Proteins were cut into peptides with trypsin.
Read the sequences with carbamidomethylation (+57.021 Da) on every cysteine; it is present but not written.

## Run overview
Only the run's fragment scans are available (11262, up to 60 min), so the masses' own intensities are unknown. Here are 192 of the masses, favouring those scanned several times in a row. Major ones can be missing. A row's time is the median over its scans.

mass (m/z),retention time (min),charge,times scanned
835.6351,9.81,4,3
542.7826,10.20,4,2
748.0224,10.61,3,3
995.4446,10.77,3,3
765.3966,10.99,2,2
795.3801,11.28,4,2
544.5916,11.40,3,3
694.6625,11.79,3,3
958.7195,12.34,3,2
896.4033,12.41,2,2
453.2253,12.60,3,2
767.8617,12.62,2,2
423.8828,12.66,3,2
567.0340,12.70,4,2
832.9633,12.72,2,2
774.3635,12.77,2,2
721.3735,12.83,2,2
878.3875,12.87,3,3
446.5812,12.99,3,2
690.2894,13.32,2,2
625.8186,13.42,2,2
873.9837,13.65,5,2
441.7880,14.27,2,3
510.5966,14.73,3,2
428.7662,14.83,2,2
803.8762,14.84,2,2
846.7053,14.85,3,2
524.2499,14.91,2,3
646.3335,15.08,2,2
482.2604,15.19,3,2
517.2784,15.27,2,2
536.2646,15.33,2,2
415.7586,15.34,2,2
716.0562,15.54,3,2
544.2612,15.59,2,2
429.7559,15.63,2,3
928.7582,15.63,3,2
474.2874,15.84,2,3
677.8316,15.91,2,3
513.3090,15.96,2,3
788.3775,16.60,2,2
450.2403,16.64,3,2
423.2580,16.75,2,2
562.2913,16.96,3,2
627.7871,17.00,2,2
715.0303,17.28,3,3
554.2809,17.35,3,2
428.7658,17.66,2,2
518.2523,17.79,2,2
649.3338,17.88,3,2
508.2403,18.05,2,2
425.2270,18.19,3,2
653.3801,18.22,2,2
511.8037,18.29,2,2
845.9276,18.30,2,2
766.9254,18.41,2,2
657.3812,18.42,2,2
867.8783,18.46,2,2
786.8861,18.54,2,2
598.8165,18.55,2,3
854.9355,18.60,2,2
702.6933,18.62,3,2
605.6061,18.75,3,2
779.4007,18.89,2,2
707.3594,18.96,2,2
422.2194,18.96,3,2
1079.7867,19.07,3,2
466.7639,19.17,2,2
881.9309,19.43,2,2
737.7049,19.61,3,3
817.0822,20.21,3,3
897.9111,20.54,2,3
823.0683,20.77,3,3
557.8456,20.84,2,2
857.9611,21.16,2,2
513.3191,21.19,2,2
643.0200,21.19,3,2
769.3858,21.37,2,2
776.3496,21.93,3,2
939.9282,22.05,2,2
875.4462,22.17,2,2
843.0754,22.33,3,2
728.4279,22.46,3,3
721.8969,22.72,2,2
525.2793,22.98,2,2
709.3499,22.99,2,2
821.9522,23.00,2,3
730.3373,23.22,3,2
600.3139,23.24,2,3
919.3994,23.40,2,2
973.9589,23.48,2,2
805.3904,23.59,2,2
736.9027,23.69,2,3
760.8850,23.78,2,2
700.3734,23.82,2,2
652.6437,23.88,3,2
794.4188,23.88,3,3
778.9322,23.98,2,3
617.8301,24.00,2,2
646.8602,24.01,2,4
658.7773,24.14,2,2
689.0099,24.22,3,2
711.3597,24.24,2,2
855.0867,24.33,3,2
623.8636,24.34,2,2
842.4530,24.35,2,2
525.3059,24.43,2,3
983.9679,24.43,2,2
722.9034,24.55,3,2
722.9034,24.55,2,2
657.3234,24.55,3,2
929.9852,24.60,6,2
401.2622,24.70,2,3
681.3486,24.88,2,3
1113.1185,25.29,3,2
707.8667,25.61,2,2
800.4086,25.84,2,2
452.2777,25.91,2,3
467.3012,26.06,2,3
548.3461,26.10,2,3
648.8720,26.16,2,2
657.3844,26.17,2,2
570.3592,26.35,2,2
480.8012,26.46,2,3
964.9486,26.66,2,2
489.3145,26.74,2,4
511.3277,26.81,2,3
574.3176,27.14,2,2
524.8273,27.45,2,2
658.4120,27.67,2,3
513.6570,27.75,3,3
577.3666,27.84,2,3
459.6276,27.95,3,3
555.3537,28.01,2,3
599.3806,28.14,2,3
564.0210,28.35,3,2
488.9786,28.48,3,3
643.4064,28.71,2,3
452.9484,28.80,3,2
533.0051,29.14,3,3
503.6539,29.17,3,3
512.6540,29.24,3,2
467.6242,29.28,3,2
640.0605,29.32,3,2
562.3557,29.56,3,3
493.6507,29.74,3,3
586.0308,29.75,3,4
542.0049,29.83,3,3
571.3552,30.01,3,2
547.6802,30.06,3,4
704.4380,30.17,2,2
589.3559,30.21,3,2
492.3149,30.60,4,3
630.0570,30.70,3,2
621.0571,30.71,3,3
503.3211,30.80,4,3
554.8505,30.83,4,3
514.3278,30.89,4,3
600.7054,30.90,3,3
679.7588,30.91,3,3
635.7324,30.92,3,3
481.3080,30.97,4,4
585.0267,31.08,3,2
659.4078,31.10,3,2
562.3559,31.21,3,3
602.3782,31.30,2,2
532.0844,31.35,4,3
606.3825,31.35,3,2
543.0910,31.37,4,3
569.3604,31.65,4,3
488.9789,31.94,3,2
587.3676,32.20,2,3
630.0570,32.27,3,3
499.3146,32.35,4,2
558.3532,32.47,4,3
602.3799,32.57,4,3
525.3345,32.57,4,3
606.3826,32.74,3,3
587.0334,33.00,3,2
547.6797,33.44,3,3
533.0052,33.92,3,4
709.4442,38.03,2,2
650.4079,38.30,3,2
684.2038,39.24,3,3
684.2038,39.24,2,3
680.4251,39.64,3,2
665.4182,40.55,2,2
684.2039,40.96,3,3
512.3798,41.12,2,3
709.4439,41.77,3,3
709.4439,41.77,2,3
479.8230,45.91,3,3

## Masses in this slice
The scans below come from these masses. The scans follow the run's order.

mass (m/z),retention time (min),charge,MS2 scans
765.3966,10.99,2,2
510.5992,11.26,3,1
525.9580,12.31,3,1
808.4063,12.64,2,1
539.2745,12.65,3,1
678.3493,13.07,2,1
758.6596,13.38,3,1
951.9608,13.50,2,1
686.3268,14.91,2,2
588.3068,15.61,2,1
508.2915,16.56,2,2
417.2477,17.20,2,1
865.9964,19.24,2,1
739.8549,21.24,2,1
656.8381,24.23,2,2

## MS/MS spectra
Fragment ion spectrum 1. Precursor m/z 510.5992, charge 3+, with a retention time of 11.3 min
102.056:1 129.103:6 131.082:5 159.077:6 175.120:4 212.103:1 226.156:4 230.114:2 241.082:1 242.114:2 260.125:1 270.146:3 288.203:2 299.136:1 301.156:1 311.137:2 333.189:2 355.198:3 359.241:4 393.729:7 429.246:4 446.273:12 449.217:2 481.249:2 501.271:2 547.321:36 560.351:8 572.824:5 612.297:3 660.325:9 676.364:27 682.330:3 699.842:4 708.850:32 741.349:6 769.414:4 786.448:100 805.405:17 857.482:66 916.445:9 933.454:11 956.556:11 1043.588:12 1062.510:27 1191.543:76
Candidates:
* IPKEEQEETSAIR | confident
Annotation: 175.120 -> y1 | 288.203 -> y2 | 359.241 -> y3 | 446.273 -> y4 | 547.321 -> y5 | 676.364 -> y6 | 805.405 -> y7 | 933.454 -> y8 | 1062.510 -> y9 | 1191.543 -> y10 | 660.325 -> y11++ | 708.850 -> y12++ | 429.246 -> y4-NH3 | 916.445 -> y8-NH3 | 699.842 -> y12-H2O++ | 131.082 -> int SA-CO | 159.077 -> int SA | 226.156 -> int PK | 242.114 -> int TSA-H2O | 260.125 -> int TSA | 355.198 -> int PKE | 612.297 -> int PKEEQ | 102.056 -> Imm-E

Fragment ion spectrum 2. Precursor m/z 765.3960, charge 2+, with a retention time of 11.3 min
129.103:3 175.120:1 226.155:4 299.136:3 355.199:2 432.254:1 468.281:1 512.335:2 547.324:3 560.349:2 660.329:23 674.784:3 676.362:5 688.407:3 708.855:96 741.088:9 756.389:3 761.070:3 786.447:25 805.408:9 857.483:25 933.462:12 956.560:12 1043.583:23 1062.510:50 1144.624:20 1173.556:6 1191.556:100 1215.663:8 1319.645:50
The same neutral mass as scan 1, at another charge and at about the same time. Recurring here: scan 1's y5, y6, y7, y8, y9, y10, y11++ and y12++.
Candidates:
* IPKEEQEETSAIR | confident
Annotation: 175.120 -> y1 | 547.324 -> y5 | 676.362 -> y6 | 805.408 -> y7 | 933.462 -> y8 | 1062.510 -> y9 | 1191.556 -> y10 | 1319.645 -> y11 | 660.329 -> y11++ | 708.855 -> y12++ | 468.281 -> b4 | 1173.556 -> y10-H2O | 756.389 -> p-H2O++ | 226.155 -> int PK | 355.199 -> int PKE

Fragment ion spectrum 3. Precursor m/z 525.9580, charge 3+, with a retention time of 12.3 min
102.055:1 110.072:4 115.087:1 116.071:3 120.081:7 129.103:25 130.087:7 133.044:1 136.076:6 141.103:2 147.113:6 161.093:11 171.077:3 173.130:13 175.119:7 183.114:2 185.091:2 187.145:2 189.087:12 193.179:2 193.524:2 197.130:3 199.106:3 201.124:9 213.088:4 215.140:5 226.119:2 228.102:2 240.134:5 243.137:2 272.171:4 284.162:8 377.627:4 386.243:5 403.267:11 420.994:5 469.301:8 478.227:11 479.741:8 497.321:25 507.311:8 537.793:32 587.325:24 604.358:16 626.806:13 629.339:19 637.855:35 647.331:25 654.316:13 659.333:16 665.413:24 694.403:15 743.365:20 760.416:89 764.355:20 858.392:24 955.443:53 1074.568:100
Candidates:
* TSLTVADKIEDQKK | confident
Annotation: 147.113 -> y1 | 403.267 -> y3 | 647.331 -> y5 | 760.416 -> y6 | 1074.568 -> y9 | 537.793 -> y9++ | 587.325 -> y10++ | 637.855 -> y11++ | 694.403 -> y12++ | 189.087 -> b2 | 129.103 -> y1-H2O | 130.087 -> y1-NH3 | 386.243 -> y3-NH3 | 629.339 -> y11-NH3++ | 171.077 -> b2-H2O | 284.162 -> b3-H2O | 161.093 -> a2 | 173.130 -> int SL-CO | 183.114 -> int SL-H2O | 187.145 -> int LT-CO | 197.130 -> int LT-H2O | 201.124 -> int SL | 215.140 -> int LT | 102.055 -> Imm-E

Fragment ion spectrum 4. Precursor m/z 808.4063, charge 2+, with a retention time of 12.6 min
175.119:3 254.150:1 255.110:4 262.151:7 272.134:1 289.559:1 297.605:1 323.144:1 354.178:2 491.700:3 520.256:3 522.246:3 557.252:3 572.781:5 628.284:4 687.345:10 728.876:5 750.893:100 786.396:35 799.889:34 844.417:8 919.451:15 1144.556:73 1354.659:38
Candidates:
* DRVTPQGLTEQESR | fairly confident
Annotation: 175.119 -> y1 | 262.151 -> y2 | 919.451 -> y8 | 1144.556 -> y10 | 572.781 -> y10++ | 750.893 -> y13++ | 272.134 -> b2 | 1354.659 -> b12 | 844.417 -> y7-H2O | 255.110 -> b2-NH3 | 354.178 -> b3-NH3 | 799.889 -> p-NH3++

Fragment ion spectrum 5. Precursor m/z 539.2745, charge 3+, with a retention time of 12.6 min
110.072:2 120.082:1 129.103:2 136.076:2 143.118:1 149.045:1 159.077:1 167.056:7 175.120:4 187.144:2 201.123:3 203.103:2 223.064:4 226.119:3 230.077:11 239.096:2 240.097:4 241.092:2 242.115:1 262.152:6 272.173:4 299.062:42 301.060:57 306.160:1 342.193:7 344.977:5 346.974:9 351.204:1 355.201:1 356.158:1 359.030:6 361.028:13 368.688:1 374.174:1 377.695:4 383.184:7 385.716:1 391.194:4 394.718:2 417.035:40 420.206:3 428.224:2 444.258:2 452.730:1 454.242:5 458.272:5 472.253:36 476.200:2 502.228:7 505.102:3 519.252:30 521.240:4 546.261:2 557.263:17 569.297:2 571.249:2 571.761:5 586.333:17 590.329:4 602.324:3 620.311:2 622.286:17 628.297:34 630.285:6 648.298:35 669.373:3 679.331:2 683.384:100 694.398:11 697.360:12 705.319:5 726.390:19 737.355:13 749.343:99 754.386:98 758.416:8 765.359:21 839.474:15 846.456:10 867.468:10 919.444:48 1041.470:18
Same neutral mass as scan 4, at another charge and at about the same time. Recurring here: scan 4's y1, y2 and y8.
Candidates:
* DRVTPQGLTEQESR | confident
Annotation: 175.120 -> y1 | 262.152 -> y2 | 391.194 -> y3 | 519.252 -> y4 | 648.298 -> y5 | 749.343 -> y6 | 919.444 -> y8 | 472.253 -> b4 | 569.297 -> b5 | 697.360 -> b6 | 754.386 -> b7 | 377.695 -> b7++ | 867.468 -> b8 | 502.228 -> y4-NH3 | 630.285 -> y5-H2O | 454.242 -> b4-H2O | 737.355 -> b7-NH3 | 368.688 -> b7-H2O++ | 444.258 -> a4 | 669.373 -> a6 | 726.390 -> a7 | 839.474 -> a8 | 201.123 -> int VT | 226.119 -> int PQ
Another precursor seems to contribute: TGTITTFEHAHNMR (3+, m/z 539.26): 159.077 -> b2 | 306.160 -> y2 | 420.206 -> y3 | 557.263 -> y4 | 628.297 -> y5 | 765.359 -> y6 | 1041.470 -> y8

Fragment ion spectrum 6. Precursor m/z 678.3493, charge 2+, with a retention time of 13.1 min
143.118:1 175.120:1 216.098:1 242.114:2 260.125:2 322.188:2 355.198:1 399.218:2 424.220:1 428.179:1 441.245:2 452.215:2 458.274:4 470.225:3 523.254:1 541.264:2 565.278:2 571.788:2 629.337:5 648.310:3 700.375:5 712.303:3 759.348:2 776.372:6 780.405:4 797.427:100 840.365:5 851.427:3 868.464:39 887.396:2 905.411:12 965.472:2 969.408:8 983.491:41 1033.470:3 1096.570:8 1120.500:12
Candidates:
* TGTLDAPAGNPSVR | confident
Annotation: 175.120 -> y1 | 458.274 -> y4 | 629.337 -> y6 | 700.375 -> y7 | 797.427 -> y8 | 399.218 -> y8++ | 868.464 -> y9 | 983.491 -> y10 | 1096.570 -> y11 | 260.125 -> b3 | 441.245 -> y4-NH3 | 780.405 -> y8-NH3 | 242.114 -> b3-H2O | 355.198 -> b4-H2O | 470.225 -> b5-H2O | 541.264 -> b6-H2O

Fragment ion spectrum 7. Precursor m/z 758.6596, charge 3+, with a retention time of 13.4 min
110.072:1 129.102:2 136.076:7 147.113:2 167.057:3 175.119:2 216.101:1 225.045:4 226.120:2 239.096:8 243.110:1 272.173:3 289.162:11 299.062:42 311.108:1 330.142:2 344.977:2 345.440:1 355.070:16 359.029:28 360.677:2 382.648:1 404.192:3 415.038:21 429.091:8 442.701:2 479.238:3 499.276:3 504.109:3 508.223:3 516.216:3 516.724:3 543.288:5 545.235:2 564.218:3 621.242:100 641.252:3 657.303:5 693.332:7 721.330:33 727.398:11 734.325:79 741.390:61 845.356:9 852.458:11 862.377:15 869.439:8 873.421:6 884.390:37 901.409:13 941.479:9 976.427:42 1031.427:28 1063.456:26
Candidates:
* QSTAHGGVYM[+15.9949]YSNQIGCDGGR | confident
Annotation: 175.119 -> y1 | 289.162 -> y3 | 404.192 -> y4 | 564.218 -> y5 | 621.242 -> y6 | 734.325 -> y7 | 862.377 -> y8 | 976.427 -> y9 | 1063.456 -> y10 | 216.101 -> b2 | 901.409 -> b9 | 845.356 -> y8-NH3 | 508.223 -> b5-NH3 | 721.330 -> b8-NH3 | 360.677 -> b8-H2O++ | 884.390 -> b9-NH3 | 442.701 -> b9-NH3++ | 1031.427 -> b10-NH3 | 516.216 -> b10-NH3++ | 641.252 -> b12-NH3++ | 873.421 -> a9 | 243.110 -> int NQ | 311.108 -> int YM[+15.9949] | 330.142 -> int SNQ | 110.072 -> Imm-H | 136.076 -> Imm-Y

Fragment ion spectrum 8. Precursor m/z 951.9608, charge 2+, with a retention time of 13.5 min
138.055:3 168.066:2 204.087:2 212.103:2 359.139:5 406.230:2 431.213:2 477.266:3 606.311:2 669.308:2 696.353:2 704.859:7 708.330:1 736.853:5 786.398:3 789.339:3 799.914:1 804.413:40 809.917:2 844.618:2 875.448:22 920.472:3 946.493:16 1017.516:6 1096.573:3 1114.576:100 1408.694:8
Candidates:
* TTLDPNM[+15.9949]PAAAPTEAGTTK | confident
Annotation: 406.230 -> y4 | 477.266 -> y5 | 606.311 -> y6 | 804.413 -> y8 | 875.448 -> y9 | 946.493 -> y10 | 1017.516 -> y11 | 1114.576 -> y12 | 736.853 -> y15++ | 431.213 -> b4 | 789.339 -> b7 | 786.398 -> y8-H2O | 1096.573 -> y12-H2O | 704.859 -> y15-CH4SO++ | 212.103 -> int PN | 359.139 -> int PNM[+15.9949]

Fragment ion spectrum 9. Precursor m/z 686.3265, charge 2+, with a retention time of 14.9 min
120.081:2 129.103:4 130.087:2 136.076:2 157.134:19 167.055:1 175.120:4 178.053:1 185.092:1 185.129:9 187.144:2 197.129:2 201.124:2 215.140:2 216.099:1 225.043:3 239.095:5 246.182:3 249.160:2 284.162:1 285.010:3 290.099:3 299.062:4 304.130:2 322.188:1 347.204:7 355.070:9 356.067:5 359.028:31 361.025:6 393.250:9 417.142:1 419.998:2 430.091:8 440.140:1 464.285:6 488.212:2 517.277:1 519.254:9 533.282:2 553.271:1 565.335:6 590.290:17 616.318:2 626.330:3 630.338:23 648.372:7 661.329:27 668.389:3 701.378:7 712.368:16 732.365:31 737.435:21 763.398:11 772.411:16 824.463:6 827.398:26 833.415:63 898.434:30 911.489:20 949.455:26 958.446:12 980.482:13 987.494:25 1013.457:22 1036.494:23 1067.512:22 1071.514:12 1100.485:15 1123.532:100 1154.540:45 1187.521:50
Candidates:
* AISSDADM[+15.9949]TAFVK | confident
Annotation: 246.182 -> y2 | 393.250 -> y3 | 464.285 -> y4 | 565.335 -> y5 | 712.368 -> y6 | 827.398 -> y7 | 898.434 -> y8 | 1013.457 -> y9 | 1100.485 -> y10 | 1187.521 -> y11 | 185.129 -> b2 | 129.103 -> y1-H2O | 130.087 -> y1-NH3 | 648.372 -> y6-CH4SO | 763.398 -> y7-CH4SO | 1036.494 -> y10-CH4SO | 1123.532 -> y11-CH4SO | 157.134 -> a2 | 290.099 -> int SSD | 120.081 -> Imm-F

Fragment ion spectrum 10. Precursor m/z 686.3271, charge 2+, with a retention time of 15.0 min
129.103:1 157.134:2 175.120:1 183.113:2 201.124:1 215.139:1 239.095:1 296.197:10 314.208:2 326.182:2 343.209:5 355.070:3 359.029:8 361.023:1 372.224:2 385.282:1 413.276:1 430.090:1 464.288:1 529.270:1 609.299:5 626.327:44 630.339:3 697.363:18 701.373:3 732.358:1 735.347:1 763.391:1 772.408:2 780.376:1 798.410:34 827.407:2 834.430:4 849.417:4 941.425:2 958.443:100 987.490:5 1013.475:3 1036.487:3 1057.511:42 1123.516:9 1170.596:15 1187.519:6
Same precursor as scan 9 and at about the same time. Shared peaks include that scan's y4, y7, y9 and y11.
Candidates:
* AISSDADM[+15.9949]TAFVK | fairly confident
Annotation: 464.288 -> y4 | 827.407 -> y7 | 1013.475 -> y9 | 1187.519 -> y11 | 129.103 -> y1-H2O | 834.430 -> y8-CH4SO | 157.134 -> a2

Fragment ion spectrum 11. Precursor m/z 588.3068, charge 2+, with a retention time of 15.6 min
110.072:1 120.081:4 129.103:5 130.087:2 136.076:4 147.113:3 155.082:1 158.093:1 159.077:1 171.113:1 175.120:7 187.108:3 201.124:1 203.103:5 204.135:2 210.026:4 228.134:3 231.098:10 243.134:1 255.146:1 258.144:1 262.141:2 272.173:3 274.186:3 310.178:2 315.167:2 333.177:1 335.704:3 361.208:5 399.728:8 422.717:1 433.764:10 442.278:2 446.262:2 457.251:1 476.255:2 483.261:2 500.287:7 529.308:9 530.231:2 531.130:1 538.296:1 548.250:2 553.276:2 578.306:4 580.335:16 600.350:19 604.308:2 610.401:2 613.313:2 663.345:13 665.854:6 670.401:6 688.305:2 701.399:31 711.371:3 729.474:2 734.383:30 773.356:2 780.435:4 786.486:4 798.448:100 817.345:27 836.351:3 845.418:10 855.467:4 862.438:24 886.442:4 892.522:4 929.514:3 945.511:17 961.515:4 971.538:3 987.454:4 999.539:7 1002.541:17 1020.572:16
Candidates:
* TEFPTASAVPR | confident
Annotation: 175.120 -> y1 | 272.173 -> y2 | 442.278 -> y4 | 529.308 -> y5 | 600.350 -> y6 | 701.399 -> y7 | 798.448 -> y8 | 399.728 -> y8++ | 945.511 -> y9 | 231.098 -> b2 | 158.093 -> y1-NH3 | 255.146 -> y2-NH3 | 780.435 -> y8-H2O | 886.442 -> b9-H2O | 203.103 -> a2 | 159.077 -> int AS | 171.113 -> int AV | 258.144 -> int SAV | 120.081 -> Imm-F

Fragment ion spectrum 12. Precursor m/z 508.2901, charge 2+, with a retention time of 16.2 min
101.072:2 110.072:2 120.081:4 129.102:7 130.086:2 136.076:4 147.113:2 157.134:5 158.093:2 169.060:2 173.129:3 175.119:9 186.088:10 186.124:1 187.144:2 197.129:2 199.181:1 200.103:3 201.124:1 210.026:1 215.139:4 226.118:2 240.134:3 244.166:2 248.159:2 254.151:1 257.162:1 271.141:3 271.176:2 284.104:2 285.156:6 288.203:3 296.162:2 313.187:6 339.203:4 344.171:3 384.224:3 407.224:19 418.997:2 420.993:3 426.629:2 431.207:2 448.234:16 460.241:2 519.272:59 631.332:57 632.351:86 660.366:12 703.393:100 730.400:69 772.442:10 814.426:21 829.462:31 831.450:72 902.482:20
Candidates:
* LAQALACLR | confident
Annotation: 175.119 -> y1 | 288.203 -> y2 | 448.234 -> y3 | 519.272 -> y4 | 632.351 -> y5 | 703.393 -> y6 | 831.450 -> y7 | 902.482 -> y8 | 313.187 -> b3 | 384.224 -> b4 | 158.093 -> y1-NH3 | 271.176 -> y2-NH3 | 431.207 -> y3-NH3 | 814.426 -> y7-NH3 | 296.162 -> b3-NH3 | 157.134 -> a2 | 200.103 -> int AQ | 271.141 -> int AQA | 101.072 -> Imm-Q

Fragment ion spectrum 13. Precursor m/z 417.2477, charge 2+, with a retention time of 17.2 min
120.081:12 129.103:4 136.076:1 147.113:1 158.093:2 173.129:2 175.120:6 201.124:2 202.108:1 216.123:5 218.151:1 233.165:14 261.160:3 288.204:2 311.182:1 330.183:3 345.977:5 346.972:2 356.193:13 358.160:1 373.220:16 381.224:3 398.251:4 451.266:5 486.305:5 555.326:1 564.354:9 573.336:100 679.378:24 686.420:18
Candidates:
* FLSIPTR | confident
Annotation: 175.120 -> y1 | 373.220 -> y3 | 486.305 -> y4 | 573.336 -> y5 | 686.420 -> y6 | 261.160 -> b2 | 158.093 -> y1-NH3 | 356.193 -> y3-NH3 | 555.326 -> y5-H2O | 330.183 -> b3-H2O | 233.165 -> a2 | 173.129 -> int LS-CO | 201.124 -> int LS | 120.081 -> Imm-F

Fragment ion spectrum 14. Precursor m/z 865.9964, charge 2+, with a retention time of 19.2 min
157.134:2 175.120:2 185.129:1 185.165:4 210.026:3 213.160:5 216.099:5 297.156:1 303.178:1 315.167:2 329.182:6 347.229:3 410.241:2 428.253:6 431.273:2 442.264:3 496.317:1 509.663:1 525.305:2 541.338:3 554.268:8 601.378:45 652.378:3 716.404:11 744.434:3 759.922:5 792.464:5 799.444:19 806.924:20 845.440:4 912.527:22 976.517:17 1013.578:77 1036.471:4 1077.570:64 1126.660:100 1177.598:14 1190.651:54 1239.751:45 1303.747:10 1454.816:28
Candidates:
* IVSQLLTLM[+15.9949]DGLKQR | confident
Annotation: 175.120 -> y1 | 303.178 -> y2 | 431.273 -> y3 | 601.378 -> y5 | 716.404 -> y6 | 976.517 -> y8 | 1077.570 -> y9 | 1190.651 -> y10 | 1303.747 -> y11 | 652.378 -> y11++ | 759.922 -> y13++ | 213.160 -> b2 | 428.253 -> b4 | 541.338 -> b5 | 799.444 -> y7-CH4SO | 845.440 -> y7-H2O | 912.527 -> y8-CH4SO | 1013.578 -> y9-CH4SO | 1126.660 -> y10-CH4SO | 1239.751 -> y11-CH4SO | 410.241 -> b4-H2O | 185.165 -> a2 | 297.156 -> int VSQ-H2O | 315.167 -> int VSQ | 329.182 -> int SQL | 442.264 -> int SQLL

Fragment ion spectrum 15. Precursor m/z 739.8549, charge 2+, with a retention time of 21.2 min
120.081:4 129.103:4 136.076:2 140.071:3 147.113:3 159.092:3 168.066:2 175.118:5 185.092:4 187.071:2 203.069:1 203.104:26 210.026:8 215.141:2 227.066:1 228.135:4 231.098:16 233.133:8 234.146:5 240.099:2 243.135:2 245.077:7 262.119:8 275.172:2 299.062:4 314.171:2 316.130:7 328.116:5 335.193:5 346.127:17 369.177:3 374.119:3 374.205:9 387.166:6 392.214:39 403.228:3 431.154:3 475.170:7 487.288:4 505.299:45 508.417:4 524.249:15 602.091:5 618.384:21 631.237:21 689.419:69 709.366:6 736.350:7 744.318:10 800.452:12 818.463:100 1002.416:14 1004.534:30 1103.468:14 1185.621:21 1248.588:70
Candidates:
* TEDEWEALIGTSK | confident
Annotation: 147.113 -> y1 | 234.146 -> y2 | 335.193 -> y3 | 392.214 -> y4 | 505.299 -> y5 | 618.384 -> y6 | 689.419 -> y7 | 818.463 -> y8 | 1004.534 -> y9 | 231.098 -> b2 | 346.127 -> b3 | 475.170 -> b4 | 129.103 -> y1-H2O | 374.205 -> y4-H2O | 487.288 -> y5-H2O | 800.452 -> y8-H2O | 328.116 -> b3-H2O | 203.104 -> a2 | 227.066 -> int ED-H2O | 245.077 -> int ED | 314.171 -> int EAL | 316.130 -> int EW | 374.119 -> int EDE | 387.166 -> int WEA | 431.154 -> int DEW | 159.092 -> Imm-W

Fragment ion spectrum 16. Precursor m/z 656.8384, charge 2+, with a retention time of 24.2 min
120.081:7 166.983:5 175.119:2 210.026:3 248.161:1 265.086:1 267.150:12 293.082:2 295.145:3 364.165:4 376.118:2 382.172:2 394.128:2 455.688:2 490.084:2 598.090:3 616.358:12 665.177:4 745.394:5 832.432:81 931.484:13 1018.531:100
Candidates:
* FFSVSELWAAR | confident
Annotation: 175.119 -> y1 | 616.358 -> y5 | 745.394 -> y6 | 832.432 -> y7 | 1018.531 -> y9 | 295.145 -> b2 | 382.172 -> b3 | 364.165 -> b3-H2O | 267.150 -> a2 | 120.081 -> Imm-F

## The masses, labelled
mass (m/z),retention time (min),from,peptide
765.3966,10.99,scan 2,IPKEEQEETSAIR
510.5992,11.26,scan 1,IPKEEQEETSAIR
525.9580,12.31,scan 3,TSLTVADKIEDQKK
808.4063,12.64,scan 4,DRVTPQGLTEQESR
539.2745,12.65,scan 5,DRVTPQGLTEQESR
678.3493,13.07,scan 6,TGTLDAPAGNPSVR
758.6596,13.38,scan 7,QSTAHGGVYM[+15.9949]YSNQIGCDGGR
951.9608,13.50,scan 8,TTLDPNM[+15.9949]PAAAPTEAGTTK
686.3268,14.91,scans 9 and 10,AISSDADM[+15.9949]TAFVK
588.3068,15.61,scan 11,TEFPTASAVPR
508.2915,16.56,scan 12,LAQALACLR
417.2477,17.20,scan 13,FLSIPTR
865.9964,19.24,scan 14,IVSQLLTLM[+15.9949]DGLKQR
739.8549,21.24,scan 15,TEDEWEALIGTSK
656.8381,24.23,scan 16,FFSVSELWAAR